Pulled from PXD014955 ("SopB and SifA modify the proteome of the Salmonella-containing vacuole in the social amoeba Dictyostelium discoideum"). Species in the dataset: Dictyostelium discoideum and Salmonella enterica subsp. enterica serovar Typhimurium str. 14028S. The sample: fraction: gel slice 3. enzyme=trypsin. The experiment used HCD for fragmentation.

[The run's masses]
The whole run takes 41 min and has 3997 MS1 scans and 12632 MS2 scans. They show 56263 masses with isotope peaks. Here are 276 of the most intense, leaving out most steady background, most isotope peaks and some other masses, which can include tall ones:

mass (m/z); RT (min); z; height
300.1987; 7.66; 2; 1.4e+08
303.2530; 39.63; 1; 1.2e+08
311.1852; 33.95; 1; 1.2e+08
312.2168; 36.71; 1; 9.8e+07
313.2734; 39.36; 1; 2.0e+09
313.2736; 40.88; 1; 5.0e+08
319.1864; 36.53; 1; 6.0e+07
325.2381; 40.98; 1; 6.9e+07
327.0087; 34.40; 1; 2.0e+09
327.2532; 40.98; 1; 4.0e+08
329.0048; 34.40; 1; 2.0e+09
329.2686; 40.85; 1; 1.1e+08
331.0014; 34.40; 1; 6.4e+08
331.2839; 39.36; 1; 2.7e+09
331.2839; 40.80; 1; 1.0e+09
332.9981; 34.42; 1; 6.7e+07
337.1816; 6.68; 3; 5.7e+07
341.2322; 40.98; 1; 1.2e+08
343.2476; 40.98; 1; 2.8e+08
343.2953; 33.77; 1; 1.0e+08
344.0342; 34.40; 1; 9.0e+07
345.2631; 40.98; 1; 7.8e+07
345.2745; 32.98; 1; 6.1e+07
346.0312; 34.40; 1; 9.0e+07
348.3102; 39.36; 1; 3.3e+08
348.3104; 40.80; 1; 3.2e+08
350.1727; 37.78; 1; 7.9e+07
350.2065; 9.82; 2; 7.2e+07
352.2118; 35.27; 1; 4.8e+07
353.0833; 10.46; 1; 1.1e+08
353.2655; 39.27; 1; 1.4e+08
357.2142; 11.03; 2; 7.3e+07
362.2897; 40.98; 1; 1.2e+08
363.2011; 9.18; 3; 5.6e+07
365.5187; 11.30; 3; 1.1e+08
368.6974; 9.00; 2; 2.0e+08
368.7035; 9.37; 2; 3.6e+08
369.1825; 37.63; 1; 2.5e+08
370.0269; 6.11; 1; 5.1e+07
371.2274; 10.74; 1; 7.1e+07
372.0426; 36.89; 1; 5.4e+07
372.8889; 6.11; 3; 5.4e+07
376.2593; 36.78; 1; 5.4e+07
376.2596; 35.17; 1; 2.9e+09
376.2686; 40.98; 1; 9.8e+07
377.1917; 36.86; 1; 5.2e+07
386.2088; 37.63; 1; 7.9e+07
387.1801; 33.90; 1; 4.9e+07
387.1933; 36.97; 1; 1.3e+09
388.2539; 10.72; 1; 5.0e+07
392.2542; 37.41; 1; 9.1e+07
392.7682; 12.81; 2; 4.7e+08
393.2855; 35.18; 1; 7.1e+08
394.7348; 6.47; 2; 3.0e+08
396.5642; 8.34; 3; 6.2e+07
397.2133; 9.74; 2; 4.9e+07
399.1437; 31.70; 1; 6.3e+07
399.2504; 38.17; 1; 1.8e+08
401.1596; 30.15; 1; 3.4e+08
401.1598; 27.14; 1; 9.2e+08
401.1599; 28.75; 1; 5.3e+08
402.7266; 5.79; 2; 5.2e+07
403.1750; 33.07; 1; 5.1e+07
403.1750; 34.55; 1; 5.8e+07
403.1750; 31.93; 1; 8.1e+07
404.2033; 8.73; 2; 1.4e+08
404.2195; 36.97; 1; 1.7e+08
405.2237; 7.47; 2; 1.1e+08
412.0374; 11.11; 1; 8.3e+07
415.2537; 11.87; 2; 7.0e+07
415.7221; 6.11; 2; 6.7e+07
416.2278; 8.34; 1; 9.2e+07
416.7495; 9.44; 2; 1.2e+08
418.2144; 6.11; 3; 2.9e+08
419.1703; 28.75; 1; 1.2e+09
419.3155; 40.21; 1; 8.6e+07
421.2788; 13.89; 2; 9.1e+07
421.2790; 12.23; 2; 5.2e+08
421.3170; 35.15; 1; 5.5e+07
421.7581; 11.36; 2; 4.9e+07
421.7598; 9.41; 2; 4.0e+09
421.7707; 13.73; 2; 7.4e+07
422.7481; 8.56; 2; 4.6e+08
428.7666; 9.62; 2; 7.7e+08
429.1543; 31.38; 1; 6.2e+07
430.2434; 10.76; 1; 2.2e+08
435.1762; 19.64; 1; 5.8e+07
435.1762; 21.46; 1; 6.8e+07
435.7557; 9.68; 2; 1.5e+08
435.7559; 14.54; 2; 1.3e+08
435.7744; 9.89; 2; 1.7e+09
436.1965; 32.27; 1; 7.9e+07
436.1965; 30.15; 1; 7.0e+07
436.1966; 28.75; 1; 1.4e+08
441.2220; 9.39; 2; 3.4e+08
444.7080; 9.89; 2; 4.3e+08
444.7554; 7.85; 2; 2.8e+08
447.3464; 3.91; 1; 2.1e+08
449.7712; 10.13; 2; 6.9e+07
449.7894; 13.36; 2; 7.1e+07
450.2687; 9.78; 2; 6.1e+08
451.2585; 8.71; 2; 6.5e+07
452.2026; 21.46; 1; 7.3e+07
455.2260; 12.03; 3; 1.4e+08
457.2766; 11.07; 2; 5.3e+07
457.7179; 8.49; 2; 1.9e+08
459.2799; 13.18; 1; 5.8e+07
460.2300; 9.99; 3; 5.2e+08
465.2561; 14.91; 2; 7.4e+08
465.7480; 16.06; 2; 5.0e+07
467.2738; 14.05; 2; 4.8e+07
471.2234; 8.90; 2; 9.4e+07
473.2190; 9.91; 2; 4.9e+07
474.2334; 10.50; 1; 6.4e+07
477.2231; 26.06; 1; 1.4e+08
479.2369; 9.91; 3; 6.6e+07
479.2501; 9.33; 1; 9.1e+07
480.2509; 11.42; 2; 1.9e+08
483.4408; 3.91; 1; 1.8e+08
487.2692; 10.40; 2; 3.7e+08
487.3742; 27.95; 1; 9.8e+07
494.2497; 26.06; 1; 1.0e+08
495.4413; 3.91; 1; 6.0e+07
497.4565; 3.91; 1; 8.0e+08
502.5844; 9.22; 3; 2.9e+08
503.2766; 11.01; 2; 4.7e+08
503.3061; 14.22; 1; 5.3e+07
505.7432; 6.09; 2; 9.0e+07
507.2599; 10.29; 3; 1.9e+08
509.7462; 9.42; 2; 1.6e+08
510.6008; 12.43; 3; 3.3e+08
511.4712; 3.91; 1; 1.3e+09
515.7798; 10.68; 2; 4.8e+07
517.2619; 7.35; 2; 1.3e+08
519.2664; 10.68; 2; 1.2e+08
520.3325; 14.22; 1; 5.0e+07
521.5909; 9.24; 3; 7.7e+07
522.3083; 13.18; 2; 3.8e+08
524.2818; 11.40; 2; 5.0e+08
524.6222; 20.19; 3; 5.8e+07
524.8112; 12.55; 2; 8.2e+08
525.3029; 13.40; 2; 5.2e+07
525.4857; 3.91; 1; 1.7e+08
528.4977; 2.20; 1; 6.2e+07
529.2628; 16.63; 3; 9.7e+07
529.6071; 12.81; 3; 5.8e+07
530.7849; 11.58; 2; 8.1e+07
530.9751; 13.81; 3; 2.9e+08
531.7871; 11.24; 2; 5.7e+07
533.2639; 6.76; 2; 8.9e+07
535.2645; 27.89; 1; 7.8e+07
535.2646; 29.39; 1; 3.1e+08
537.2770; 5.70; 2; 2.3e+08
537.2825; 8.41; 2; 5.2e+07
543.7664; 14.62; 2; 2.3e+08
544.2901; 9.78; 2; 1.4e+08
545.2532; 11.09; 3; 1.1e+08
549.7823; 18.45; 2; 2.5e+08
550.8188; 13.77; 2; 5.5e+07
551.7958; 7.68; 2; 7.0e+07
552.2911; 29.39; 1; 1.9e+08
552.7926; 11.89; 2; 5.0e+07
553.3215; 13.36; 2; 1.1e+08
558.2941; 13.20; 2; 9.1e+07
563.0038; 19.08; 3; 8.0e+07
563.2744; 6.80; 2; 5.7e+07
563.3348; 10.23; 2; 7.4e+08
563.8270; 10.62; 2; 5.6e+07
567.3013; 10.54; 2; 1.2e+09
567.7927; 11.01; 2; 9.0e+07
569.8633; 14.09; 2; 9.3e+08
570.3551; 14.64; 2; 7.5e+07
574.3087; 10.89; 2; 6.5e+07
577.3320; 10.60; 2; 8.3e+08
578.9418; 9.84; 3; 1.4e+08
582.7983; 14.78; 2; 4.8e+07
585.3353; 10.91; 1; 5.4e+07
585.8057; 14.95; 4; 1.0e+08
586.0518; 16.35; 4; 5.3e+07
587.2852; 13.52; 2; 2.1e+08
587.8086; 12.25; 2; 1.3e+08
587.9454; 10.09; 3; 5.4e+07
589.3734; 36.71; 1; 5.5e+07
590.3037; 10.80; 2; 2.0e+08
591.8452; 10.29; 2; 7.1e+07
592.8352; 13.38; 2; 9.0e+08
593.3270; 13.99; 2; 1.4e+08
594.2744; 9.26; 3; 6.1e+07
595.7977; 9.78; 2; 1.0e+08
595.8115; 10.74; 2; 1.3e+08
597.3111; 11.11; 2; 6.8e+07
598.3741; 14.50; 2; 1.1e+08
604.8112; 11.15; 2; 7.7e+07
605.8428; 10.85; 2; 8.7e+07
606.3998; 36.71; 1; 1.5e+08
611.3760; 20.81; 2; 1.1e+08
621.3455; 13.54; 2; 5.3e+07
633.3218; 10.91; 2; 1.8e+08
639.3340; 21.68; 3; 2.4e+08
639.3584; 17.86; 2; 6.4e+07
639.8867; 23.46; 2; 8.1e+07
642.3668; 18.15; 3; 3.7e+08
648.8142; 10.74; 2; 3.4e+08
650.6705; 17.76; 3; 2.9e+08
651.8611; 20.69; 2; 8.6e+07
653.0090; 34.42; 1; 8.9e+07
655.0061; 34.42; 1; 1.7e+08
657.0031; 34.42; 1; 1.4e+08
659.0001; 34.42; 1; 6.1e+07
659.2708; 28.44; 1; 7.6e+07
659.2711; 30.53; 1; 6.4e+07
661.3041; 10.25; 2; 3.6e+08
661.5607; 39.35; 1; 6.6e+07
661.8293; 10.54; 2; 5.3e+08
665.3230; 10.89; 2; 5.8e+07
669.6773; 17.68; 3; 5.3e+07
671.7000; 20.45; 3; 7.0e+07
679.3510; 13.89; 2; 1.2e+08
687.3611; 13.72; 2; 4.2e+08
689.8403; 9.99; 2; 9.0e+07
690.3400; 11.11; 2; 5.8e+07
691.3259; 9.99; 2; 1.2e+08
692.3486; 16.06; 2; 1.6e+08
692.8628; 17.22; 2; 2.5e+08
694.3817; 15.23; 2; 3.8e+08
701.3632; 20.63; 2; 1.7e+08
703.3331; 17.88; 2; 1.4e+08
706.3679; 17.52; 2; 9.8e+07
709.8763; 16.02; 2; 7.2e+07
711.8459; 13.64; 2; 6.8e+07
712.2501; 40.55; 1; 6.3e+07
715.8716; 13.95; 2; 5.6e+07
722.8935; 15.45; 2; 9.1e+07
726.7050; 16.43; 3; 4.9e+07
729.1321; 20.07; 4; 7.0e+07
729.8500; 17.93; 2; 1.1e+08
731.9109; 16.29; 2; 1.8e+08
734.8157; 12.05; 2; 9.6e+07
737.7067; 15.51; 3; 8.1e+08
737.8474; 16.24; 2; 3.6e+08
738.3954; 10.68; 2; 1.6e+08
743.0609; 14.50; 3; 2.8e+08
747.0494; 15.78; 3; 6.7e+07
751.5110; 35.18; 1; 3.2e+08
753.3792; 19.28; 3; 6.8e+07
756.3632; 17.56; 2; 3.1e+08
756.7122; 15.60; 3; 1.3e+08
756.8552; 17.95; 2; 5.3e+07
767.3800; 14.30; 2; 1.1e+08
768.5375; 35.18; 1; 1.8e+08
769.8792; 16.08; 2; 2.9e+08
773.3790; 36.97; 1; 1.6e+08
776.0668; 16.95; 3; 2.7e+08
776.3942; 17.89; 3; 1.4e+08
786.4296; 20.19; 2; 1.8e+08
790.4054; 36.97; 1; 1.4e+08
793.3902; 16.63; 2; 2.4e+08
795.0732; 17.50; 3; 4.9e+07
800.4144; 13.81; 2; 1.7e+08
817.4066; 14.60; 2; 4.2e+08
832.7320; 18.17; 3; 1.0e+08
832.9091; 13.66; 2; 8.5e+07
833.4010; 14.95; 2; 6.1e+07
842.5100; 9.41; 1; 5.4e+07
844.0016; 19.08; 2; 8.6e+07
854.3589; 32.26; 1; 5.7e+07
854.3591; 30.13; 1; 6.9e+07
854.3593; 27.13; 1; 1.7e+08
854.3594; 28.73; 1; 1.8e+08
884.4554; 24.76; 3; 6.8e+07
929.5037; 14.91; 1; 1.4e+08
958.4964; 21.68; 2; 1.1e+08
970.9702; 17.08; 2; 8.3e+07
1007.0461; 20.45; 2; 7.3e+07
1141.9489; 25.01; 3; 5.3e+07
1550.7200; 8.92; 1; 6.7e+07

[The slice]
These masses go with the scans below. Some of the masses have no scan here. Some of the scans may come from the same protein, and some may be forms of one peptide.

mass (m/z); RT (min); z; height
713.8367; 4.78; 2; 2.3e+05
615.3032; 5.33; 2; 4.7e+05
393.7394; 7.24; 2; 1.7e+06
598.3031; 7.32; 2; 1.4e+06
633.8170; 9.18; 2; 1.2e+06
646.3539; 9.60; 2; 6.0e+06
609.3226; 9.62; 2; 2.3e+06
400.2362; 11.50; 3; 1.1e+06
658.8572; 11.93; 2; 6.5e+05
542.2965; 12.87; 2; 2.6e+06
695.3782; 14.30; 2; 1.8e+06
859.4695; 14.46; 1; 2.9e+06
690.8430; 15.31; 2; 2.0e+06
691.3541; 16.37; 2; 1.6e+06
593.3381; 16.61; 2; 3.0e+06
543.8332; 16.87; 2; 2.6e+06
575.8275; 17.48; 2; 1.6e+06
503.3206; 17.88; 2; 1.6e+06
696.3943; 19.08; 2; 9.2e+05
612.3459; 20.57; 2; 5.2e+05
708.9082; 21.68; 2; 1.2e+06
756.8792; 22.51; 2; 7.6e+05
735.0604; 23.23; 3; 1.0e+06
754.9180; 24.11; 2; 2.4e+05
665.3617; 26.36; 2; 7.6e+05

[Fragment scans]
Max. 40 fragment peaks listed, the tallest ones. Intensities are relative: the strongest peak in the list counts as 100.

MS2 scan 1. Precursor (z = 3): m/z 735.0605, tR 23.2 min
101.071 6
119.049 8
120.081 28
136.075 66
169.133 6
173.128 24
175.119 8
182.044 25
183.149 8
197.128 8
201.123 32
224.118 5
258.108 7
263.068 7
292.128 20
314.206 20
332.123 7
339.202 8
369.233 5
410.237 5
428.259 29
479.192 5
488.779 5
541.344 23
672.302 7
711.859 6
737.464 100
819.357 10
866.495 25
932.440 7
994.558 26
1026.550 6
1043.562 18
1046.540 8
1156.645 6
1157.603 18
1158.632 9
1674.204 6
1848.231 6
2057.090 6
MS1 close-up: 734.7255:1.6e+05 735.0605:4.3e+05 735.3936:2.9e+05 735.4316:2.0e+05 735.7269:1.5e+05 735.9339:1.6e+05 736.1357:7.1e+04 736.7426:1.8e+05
Candidate sequences: no reliable match

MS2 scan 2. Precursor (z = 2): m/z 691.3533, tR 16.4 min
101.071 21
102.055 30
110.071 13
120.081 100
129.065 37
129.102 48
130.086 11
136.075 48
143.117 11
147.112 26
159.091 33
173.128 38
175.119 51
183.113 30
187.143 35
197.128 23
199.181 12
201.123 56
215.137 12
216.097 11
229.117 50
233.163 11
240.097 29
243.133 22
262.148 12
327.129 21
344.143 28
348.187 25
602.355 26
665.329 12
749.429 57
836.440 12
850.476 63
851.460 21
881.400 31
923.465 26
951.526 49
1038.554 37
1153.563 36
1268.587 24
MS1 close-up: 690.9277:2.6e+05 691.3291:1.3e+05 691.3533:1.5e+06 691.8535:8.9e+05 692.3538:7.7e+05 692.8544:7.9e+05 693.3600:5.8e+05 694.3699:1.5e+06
Candidate sequences:
1. LDDSTTFNLLSR 0.99
Annotated peaks:
* 120.081 = imm. F
* 850.476 = y7
* 749.429 = y6
* 201.123 = a2
* 175.119 = y1
* 229.117 = b2
* 951.526 = y8
* 1038.554 = y9
* 344.143 = b3
* 602.355 = y5
* 262.148 = y2

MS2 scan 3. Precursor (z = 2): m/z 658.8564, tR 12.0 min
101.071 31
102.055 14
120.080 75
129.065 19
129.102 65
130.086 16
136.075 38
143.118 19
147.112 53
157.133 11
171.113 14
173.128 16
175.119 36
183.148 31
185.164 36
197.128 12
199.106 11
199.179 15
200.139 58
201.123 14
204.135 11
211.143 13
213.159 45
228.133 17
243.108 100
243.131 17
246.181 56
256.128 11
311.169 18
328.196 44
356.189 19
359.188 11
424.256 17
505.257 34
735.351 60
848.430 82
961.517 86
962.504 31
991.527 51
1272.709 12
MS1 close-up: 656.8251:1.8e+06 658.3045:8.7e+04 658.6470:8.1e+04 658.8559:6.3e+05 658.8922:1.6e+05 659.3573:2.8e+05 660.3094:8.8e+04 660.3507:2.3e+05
Candidate sequences:
1. GANILLTESGDVK 0.99
Annotated peaks:
* 243.108 = b3
* 961.517 = y9
* 848.430 = y8
* 129.102 = y1-H2O
* 735.351 = y7
* 200.139 = internal-NI-CO
* 246.181 = y2
* 147.112 = y1
* 328.196 = a4
* 505.257 = y5
* 101.071 = a2
* 129.065 = b2
* 356.189 = b4
* 228.133 = internal-NI
* 130.086 = y1-NH3
* 102.055 = imm. E

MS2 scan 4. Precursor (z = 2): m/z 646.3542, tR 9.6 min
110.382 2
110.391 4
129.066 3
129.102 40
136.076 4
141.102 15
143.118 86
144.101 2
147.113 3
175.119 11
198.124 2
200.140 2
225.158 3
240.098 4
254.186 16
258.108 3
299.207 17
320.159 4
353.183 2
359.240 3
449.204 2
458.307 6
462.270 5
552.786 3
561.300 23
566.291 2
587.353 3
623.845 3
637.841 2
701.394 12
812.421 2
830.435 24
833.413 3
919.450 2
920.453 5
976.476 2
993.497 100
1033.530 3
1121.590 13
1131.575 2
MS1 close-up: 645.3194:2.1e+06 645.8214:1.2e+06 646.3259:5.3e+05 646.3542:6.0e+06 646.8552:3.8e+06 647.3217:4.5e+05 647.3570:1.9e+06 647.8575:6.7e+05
Candidate sequences: none found

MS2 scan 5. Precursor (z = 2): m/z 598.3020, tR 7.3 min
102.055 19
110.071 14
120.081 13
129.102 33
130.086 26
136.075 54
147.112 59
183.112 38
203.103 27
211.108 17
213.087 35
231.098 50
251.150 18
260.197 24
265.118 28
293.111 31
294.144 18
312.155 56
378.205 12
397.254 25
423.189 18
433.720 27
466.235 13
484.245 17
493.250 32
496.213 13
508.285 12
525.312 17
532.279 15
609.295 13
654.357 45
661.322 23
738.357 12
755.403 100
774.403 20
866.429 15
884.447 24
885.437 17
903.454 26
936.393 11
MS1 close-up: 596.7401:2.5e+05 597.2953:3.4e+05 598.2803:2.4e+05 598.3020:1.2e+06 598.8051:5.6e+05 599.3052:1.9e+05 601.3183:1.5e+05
Candidate sequences:
1. (-17.03)-QVTETEQHIK 0.99
Annotated peaks:
* 755.403 = y6
* 147.112 = y1
* 312.155 = b3
* 231.098 = internal-TE
* 654.357 = y5
* 183.112 = a2
* 213.087 = internal-TE-H2O
* 129.102 = y1-H2O
* 493.250 = y8^2
* 433.720 = y7-H2O^2
* 203.103 = internal-TE-CO
* 130.086 = y1-NH3
* 397.254 = y3
* 884.447 = y7
* 260.197 = y2
* 102.055 = imm. E
* 294.144 = b3-H2O
* 423.189 = b4-H2O
* 251.150 = internal-HI
* 484.245 = y8-H2O^2
* 525.312 = y4
* 211.108 = b2
* 866.429 = y7-H2O
* 110.071 = imm. H
* 496.213 = internal-TEQH
* 378.205 = y6^2
* 508.285 = y4-NH3
* 936.393 = b8

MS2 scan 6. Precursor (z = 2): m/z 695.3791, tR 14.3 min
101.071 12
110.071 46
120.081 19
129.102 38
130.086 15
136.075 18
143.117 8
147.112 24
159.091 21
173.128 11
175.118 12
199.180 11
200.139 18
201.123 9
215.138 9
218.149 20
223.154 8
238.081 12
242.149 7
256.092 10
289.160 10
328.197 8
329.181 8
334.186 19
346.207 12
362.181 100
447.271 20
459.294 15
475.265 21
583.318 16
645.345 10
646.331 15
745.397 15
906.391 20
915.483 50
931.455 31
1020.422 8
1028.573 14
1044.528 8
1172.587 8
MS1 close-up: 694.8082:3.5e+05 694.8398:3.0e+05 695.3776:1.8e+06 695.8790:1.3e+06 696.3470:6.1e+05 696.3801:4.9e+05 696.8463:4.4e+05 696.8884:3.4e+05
Candidate sequences:
1. (-17.03)-QIHIGNVADIQAK 0.99
Annotated peaks:
* 362.181 = b3
* 915.483 = y9
* 110.071 = imm. H
* 129.102 = y1-H2O
* 931.455 = b9
* 147.112 = y1
* 475.265 = b4
* 447.271 = a4
* 218.149 = y2
* 334.186 = a3
* 200.139 = y2-H2O
* 583.318 = y11^2
* 130.086 = y1-NH3
* 459.294 = y4
* 646.331 = b6
* 745.397 = b7
* 1028.573 = y10
* 101.071 = imm. Q
* 346.207 = y3
* 645.345 = y6
* 201.123 = y2-NH3
* 1172.587 = b11
* 329.181 = y3-NH3
* 328.197 = y3-H2O
* 1044.528 = b10
* 242.149 = internal-IQ

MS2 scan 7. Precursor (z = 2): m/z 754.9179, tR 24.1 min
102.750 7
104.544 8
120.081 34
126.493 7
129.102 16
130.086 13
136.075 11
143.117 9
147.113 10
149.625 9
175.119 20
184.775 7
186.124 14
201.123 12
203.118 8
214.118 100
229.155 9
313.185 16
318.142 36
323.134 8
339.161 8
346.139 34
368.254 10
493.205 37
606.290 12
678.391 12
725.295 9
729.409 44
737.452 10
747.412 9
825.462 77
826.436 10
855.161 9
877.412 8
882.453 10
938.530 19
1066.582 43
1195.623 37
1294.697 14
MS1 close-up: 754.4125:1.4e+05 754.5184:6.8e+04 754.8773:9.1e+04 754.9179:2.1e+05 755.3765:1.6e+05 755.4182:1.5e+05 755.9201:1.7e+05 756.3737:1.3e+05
Candidate sequences:
1. VNVEQIFYNLIR with an M+1 precursor 0.99
Annotated peaks:
* 214.118 = b2
* 825.462 = y6
* 120.081 = imm. F
* 175.119 = y1
* 938.530 = y7
* 313.185 = b3
* 186.124 = a2
* 1294.697 = y10
* 678.391 = y5
* 136.075 = imm. Y

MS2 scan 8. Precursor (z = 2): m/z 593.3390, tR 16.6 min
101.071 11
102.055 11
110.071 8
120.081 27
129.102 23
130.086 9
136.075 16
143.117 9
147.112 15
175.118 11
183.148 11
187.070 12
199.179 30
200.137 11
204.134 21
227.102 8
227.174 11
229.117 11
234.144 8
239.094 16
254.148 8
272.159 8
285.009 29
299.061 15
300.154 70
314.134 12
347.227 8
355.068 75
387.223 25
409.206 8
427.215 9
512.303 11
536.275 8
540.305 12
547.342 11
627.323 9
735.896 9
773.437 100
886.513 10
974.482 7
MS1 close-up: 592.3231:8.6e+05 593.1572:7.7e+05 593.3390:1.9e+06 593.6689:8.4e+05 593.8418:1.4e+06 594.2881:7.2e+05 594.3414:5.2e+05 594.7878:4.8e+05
Candidate sequences:
1. ADLLPESILSK 0.99
Annotated peaks:
* 773.437 = y7
* 300.154 = b3
* 387.223 = y7^2
* 129.102 = y1-H2O
* 147.112 = y1
* 314.134 = internal-PES
* 187.070 = b2
* 102.055 = imm. E
* 547.342 = y5
* 886.513 = y8
* 130.086 = y1-NH3
* 427.215 = internal-LPES
* 234.144 = y2
* 347.227 = y3
* 272.159 = a3

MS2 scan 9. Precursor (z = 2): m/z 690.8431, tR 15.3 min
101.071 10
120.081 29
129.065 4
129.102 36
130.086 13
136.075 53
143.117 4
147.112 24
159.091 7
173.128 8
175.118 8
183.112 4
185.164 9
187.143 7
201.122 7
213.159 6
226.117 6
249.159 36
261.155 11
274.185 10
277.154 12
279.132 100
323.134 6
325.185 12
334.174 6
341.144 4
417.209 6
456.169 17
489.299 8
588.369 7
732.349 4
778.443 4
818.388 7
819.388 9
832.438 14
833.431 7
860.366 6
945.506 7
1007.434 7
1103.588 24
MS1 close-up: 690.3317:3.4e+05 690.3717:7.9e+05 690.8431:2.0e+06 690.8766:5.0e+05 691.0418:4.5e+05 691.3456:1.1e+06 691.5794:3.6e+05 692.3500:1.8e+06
Candidate sequences:
1. (-17.03)-QTQDFKEFLNK 0.99
Annotated peaks:
* 129.102 = y1-H2O
* 120.081 = imm. F
* 147.112 = y1
* 456.169 = b4
* 130.086 = y1-NH3
* 261.155 = y2
* 101.071 = imm. Q
* 1007.434 = b8
* 323.134 = b3-H2O
* 860.366 = b7
* 341.144 = b3
* 778.443 = y6

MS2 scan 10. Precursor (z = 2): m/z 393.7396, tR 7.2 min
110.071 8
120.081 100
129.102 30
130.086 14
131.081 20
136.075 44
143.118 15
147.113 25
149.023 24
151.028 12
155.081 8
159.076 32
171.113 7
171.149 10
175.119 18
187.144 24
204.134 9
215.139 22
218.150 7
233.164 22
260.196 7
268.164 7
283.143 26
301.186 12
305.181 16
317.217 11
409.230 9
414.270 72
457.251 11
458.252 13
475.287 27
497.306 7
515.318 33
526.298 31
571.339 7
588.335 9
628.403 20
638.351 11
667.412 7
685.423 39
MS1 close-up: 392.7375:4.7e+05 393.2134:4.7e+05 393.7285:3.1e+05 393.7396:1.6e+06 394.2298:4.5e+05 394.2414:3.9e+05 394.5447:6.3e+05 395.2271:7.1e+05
Candidate sequences:
1. TGLTPGIK 0.99
Annotated peaks:
* 414.270 = y4
* 685.423 = y7
* 515.318 = y5
* 159.076 = b2
* 129.102 = y1-H2O
* 147.113 = y1
* 131.081 = a2
* 628.403 = y6
* 130.086 = y1-NH3
* 317.217 = y3
* 268.164 = internal-PGI
* 260.196 = y2
* 497.306 = y5-H2O
* 667.412 = y7-H2O

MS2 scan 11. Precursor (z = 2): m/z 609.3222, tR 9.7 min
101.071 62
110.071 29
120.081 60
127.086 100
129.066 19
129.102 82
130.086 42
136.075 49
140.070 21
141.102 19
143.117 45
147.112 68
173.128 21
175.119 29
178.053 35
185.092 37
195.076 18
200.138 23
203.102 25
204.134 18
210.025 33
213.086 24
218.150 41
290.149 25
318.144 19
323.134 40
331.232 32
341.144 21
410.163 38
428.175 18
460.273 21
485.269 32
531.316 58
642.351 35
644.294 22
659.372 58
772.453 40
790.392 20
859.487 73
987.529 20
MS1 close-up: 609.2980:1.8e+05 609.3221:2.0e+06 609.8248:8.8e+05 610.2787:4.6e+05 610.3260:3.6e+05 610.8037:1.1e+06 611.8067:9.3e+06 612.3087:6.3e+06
Candidate sequences:
1. ETQSLQAELAK 0.99
Annotated peaks:
* 129.102 = y1-H2O
* 859.487 = y8
* 147.112 = y1
* 101.071 = imm. Q
* 531.316 = y5
* 659.372 = y6
* 130.086 = y1-NH3
* 218.150 = y2
* 772.453 = y7
* 642.351 = y6-NH3
* 331.232 = y3
* 485.269 = y9-H2O^2
* 203.102 = a2
* 213.086 = b2-H2O
* 200.138 = y2-H2O
* 341.144 = b3-H2O
* 460.273 = y4
* 987.529 = y9
* 428.175 = b4-H2O

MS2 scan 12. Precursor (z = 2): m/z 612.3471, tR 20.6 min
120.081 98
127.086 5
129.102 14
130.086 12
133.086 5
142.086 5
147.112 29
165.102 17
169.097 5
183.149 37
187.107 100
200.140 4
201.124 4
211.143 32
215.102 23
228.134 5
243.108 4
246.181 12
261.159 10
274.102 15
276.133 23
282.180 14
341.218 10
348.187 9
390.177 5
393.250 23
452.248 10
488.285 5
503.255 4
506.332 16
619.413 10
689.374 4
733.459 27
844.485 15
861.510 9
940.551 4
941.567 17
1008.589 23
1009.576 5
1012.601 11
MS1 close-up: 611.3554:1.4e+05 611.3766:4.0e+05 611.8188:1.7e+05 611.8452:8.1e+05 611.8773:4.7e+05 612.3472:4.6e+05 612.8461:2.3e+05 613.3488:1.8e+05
Candidate sequences:
1. DVFQNILFVK with an M+1 precursor 0.99
Annotated peaks:
* 187.107 = a2
* 120.081 = imm. F
* 147.112 = y1
* 733.459 = y6
* 215.102 = b2
* 276.133 = internal-FQ
* 1008.589 = y8
* 393.250 = y3
* 506.332 = y4
* 844.485 = y7-NH3
* 129.102 = y1-H2O
* 246.181 = y2
* 130.086 = y1-NH3
* 619.413 = y5
* 261.159 = internal-LF
* 341.218 = internal-NIL
* 861.510 = y7
* 390.177 = internal-FQN
* 488.285 = internal-NILF
* 228.134 = internal-NI
* 243.108 = internal-QN
* 200.140 = internal-NI-CO

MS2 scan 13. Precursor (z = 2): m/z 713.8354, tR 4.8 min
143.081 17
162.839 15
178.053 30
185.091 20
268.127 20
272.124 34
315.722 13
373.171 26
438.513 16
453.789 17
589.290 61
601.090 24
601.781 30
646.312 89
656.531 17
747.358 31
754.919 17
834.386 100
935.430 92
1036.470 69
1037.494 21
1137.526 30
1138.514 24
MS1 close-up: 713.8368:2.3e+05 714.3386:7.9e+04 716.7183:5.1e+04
Candidate sequences:
1. STTTTTSTGPSETR 0.99
Annotated peaks:
* 834.386 = y8
* 935.430 = b10
* 646.312 = y6
* 1036.470 = y10
* 589.290 = y5
* 272.124 = b3-H2O
* 747.358 = y7
* 1137.526 = y11
* 373.171 = b4-H2O
* 185.091 = internal-PS

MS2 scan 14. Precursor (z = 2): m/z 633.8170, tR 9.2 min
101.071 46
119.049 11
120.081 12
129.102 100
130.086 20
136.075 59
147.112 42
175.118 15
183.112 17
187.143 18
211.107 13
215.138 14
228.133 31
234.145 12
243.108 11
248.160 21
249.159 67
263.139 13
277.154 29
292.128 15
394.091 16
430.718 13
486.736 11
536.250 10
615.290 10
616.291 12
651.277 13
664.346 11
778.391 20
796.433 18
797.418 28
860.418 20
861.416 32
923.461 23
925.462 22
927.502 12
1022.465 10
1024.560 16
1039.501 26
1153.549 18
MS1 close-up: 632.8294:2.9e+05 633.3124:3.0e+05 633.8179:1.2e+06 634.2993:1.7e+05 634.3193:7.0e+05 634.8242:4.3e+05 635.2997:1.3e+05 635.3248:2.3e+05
Candidate sequences:
1. INNFNDSTITK 0.99
Annotated peaks:
* 129.102 = y1-H2O
* 147.112 = y1
* 228.133 = b2
* 1039.501 = y9
* 925.462 = y8
* 248.160 = y2
* 130.086 = y1-NH3
* 778.391 = y7
* 1153.549 = y10
* 211.107 = b2-NH3
* 120.081 = imm. F
* 664.346 = y6

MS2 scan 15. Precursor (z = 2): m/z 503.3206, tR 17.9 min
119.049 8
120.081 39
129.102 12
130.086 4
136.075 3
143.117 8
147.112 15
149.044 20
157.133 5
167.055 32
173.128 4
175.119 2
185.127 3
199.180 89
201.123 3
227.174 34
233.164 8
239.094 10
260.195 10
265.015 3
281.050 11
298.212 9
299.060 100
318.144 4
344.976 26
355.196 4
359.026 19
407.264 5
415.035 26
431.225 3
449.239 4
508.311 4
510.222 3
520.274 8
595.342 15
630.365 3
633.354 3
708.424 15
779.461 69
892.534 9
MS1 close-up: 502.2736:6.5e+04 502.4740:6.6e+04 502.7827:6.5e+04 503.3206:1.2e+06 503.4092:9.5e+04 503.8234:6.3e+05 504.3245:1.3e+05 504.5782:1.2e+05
Candidate sequences:
1. LLALSTFIK 0.99
Annotated peaks:
* 199.180 = a2
* 779.461 = y7
* 120.081 = imm. F
* 227.174 = b2
* 708.424 = y6
* 595.342 = y5
* 147.112 = y1
* 129.102 = y1-H2O
* 260.195 = y2
* 298.212 = b3
* 407.264 = y3
* 157.133 = internal-LA-CO
* 449.239 = internal-LSTF
* 130.086 = y1-NH3
* 173.128 = internal-LS-CO
* 508.311 = y4
* 185.127 = internal-LA
* 201.123 = internal-LS

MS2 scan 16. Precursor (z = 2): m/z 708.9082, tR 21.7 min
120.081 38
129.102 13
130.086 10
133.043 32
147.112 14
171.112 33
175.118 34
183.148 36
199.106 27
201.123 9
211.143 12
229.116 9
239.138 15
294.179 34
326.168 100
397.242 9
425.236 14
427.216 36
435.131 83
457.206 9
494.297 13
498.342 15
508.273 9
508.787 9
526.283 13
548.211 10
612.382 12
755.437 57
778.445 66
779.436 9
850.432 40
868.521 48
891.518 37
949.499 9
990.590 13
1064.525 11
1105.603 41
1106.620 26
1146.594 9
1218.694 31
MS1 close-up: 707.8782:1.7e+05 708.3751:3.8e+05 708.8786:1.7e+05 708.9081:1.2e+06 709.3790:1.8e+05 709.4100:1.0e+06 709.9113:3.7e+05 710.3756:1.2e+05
Candidate sequences:
1. TPLDVIGNISIFK 0.99
Annotated peaks:
* 326.168 = internal-PLD
* 778.445 = y7
* 120.081 = imm. F
* 891.518 = y8
* 427.216 = b4
* 294.179 = y2
* 171.112 = a2
* 1218.694 = y11
* 199.106 = b2
* 425.236 = internal-PLDV
* 147.112 = y1
* 494.297 = y4
* 526.283 = b5
* 990.590 = y9
* 129.102 = y1-H2O
* 130.086 = y1-NH3
* 508.273 = b5-H2O

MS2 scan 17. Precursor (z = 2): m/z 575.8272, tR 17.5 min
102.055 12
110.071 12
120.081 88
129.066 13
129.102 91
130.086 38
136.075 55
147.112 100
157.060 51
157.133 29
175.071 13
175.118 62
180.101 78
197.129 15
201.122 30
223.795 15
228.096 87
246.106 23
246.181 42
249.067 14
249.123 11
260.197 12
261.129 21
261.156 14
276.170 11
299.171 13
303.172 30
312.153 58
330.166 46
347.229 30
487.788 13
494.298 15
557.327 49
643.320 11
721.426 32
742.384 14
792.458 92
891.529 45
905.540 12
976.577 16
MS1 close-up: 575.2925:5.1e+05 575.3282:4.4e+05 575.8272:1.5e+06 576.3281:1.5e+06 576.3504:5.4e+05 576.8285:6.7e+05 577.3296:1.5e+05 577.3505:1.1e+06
Candidate sequences:
1. SSAIANLFSIK 0.99
Annotated peaks:
* 147.112 = y1
* 792.458 = y7
* 129.102 = y1-H2O
* 120.081 = imm. F
* 228.096 = b3-H2O
* 157.060 = b2-H2O
* 130.086 = y1-NH3
* 721.426 = y6
* 201.122 = internal-SI
* 347.229 = y3
* 246.106 = b3
* 976.577 = y9
* 494.298 = y4
* 175.071 = b2
* 299.171 = internal-IAN
* 905.540 = y8
* 260.197 = y2

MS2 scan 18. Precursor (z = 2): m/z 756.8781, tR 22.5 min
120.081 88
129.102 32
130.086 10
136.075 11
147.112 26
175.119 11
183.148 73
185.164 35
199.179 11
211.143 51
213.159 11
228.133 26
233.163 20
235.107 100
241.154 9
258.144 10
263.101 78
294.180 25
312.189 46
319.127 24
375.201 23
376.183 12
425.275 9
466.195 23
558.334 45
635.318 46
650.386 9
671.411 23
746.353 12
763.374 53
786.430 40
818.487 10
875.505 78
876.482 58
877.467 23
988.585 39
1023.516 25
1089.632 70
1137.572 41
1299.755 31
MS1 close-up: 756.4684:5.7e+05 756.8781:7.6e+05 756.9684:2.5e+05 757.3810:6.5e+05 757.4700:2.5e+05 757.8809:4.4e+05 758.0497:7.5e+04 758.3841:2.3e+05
Candidate sequences:
1. DFINFIQSC(+57.02)LQK 0.99
Annotated peaks:
* 235.107 = a2
* 120.081 = imm. F
* 263.101 = b2
* 763.374 = y6
* 635.318 = y5
* 1137.572 = y9
* 129.102 = y1-H2O
* 147.112 = y1
* 1023.516 = y8
* 375.201 = internal-FIN
* 376.183 = b3
* 746.353 = y6-NH3
* 258.144 = y2-NH3
* 130.086 = y1-NH3
Probably mixed in: VIPLTLGFIGVINR, 2+, precursor 756.47. Ions: y1 175.119, b2 213.159, y5 558.334, y7 818.487, y8 875.505, y9 988.585, y10 1089.632

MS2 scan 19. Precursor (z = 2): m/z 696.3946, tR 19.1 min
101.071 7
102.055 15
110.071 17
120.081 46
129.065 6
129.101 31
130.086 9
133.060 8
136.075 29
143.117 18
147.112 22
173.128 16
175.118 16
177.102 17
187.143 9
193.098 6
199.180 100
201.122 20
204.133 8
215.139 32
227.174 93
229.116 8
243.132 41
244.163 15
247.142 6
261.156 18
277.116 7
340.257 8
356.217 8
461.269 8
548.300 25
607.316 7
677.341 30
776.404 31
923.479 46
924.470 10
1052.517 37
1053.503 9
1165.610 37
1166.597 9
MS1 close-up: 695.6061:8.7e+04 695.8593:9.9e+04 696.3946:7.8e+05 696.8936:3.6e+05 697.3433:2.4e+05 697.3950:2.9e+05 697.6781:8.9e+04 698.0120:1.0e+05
Candidate sequences:
1. LLLEFVESTVNK 0.99
Annotated peaks:
* 199.180 = a2
* 227.174 = b2
* 120.081 = imm. F
* 923.479 = y8
* 243.132 = internal-LE
* 1165.610 = y10
* 1052.517 = y9
* 215.139 = internal-LE-CO
* 129.101 = y1-H2O
* 776.404 = y7
* 677.341 = y6
* 548.300 = y5
* 147.112 = y1
* 201.122 = internal-TV
* 261.156 = y2
* 173.128 = internal-TV-CO
* 102.055 = imm. E
* 130.086 = y1-NH3
* 356.217 = internal-LLE
* 461.269 = y4
* 340.257 = b3
* 229.116 = internal-VE
* 277.116 = internal-EF
* 247.142 = internal-FV

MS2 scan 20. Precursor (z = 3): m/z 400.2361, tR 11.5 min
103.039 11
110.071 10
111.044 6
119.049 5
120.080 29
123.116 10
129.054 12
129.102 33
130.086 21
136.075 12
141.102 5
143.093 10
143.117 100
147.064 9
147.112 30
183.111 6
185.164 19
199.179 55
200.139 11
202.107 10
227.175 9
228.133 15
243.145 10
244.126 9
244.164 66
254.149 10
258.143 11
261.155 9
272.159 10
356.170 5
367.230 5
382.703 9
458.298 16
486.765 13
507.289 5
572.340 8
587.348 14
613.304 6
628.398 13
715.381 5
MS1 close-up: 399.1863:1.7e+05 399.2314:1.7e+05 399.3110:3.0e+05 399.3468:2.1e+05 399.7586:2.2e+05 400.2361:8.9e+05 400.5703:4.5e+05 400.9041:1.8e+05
Candidate sequences:
1. LISGLAHFVNK 0.99
Annotated peaks:
* 199.179 = a2
* 129.102 = y1-H2O
* 147.112 = y1
* 120.080 = imm. F
* 130.086 = y1-NH3
* 486.765 = y9^2
* 258.143 = internal-ISG
* 110.071 = imm. H
* 254.149 = y4^2
* 243.145 = y2-H2O
* 244.126 = y2-NH3
* 261.155 = y2
* 227.175 = b2
* 715.381 = y6
* 507.289 = y4
* 356.170 = internal-AHF

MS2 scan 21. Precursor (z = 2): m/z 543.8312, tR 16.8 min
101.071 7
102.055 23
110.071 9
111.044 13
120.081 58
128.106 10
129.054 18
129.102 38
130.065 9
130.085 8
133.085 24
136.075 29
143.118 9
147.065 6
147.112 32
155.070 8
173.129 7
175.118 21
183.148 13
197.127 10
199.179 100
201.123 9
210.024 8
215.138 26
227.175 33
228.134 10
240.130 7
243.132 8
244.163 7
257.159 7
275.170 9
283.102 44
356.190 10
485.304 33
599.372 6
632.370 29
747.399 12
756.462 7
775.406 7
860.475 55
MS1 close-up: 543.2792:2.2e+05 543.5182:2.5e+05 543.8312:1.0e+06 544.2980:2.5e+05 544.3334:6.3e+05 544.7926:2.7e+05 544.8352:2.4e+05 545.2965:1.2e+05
Candidate sequences:
1. IILDFPIQK 0.98
Annotated peaks:
* 199.179 = a2
* 120.081 = imm. F
* 860.475 = y7
* 129.102 = y1-H2O
* 485.304 = y4
* 227.175 = b2
* 147.112 = y1
* 632.370 = y5
* 747.399 = y6
* 275.170 = y2
* 130.085 = y1-NH3
* 257.159 = y2-H2O
* 101.071 = imm. Q

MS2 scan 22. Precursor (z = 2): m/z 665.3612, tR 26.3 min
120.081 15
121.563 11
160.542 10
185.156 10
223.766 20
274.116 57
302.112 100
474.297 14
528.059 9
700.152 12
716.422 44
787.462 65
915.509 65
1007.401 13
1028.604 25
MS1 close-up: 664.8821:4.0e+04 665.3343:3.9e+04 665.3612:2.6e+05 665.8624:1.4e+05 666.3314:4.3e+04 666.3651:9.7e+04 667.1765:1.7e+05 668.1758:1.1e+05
Candidate sequences:
1. DWLQAIESVIR 0.99
Annotated peaks:
* 302.112 = b2
* 787.462 = y7
* 915.509 = y8
* 274.116 = a2
* 716.422 = y6
* 1028.604 = y9
* 474.297 = y4

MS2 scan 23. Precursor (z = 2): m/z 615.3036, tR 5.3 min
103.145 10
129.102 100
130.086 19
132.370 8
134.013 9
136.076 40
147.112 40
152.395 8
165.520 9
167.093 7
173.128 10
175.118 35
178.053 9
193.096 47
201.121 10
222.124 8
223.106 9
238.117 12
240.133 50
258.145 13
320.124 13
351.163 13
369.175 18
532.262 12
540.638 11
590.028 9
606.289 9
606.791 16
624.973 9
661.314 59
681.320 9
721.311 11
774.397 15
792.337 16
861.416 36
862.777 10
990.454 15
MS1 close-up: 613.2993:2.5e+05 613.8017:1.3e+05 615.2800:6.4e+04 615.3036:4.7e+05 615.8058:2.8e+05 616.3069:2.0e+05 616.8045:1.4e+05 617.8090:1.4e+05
Candidate sequences:
1. (-17.03)-QKESIEEQQK 0.99
Annotated peaks:
* 129.102 = y1-H2O
* 661.314 = y5
* 240.133 = b2
* 147.112 = y1
* 861.416 = y7
* 130.086 = y1-NH3
* 369.175 = b3
* 606.791 = parent-NH3^2
* 990.454 = y8
* 774.397 = y6
* 351.163 = b3-H2O
* 258.145 = y2-NH3
* 532.262 = y4
* 173.128 = internal-SI-CO
* 201.121 = internal-SI
* 606.289 = parent-H2O^2
* 223.106 = b2-NH3
* 222.124 = b2-H2O

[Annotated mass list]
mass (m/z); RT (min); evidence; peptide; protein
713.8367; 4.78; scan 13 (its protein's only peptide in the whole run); STTTTTSTGPSETR; odhB (rests on one peptide)
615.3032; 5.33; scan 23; (-17.03)-QKESIEEQQK; dst2
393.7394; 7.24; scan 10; TGLTPGIK; gluD
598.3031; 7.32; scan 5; (-17.03)-QVTETEQHIK; dst2
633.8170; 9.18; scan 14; INNFNDSTITK; Ubiquitin domain-containing protein (Q55DZ2)
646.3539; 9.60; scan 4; unknown; -
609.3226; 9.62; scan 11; ETQSLQAELAK; dst2
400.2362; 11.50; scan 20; LISGLAHFVNK; Ubiquitin domain-containing protein (Q55DZ2)
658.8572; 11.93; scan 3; GANILLTESGDVK; dst2
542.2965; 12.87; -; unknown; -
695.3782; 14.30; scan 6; (-17.03)-QIHIGNVADIQAK; gluD
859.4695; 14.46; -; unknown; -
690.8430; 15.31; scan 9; (-17.03)-QTQDFKEFLNK; dst2
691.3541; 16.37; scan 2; LDDSTTFNLLSR; Ubiquitin domain-containing protein (Q55DZ2)
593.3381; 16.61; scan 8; ADLLPESILSK; Ubiquitin domain-containing protein (Q55DZ2)
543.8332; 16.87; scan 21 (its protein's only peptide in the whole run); IILDFPIQK; nup133 (rests on one peptide)
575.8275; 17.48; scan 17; SSAIANLFSIK; Ubiquitin domain-containing protein (Q55DZ2)
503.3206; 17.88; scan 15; LLALSTFIK; Ubiquitin domain-containing protein (Q55DZ2)
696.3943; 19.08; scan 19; LLLEFVESTVNK; gluD
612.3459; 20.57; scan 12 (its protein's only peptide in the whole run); DVFQNILFVK with an M+1 precursor; Eukaryotic translation initiation factor 4E family protein (B0G0Z1) (rests on one peptide)
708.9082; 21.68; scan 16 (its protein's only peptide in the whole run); TPLDVIGNISIFK; Eukaryotic translation initiation factor 4E family protein (B0G0Z1) (rests on one peptide)
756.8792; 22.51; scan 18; DFINFIQSC(+57.02)LQK; dst2
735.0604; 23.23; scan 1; unknown; -
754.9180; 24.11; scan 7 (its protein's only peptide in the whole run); VNVEQIFYNLIR with an M+1 precursor; rapA (rests on one peptide)
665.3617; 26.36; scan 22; DWLQAIESVIR; aceE

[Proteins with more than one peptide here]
- Scans 2, 8, 14, 15, 17 and 20: 6 peptides of Ubiquitin domain-containing protein (DDB_G0269462, Q55DZ2). These scans cover residues 214-236, 478-488, 583-593, 1852-1860 and 2080-2090 of its 2337 residues.
- Scans 3, 5, 9, 11, 18 and 23: 6 peptides of Serine/threonine-protein kinase dst2 (dst2, Q55GC2). These scans cover residues 144-156, 248-259, 752-761, 778-788, 936-945 and 1012-1022 of its 1142 residues.
- Scans 6, 10 and 19: 3 peptides of Glutamate dehydrogenase, mitochondrial (gluD, Q54KB7). These scans cover residues 247-254, 343-355 and 421-432 of its 502 residues.
- Scans 12 and 16: 2 peptides of Eukaryotic translation initiation factor 4E family protein (DDB_G0270910, B0G0Z1). These scans cover residues 148-160 and 245-254 of its 977 residues.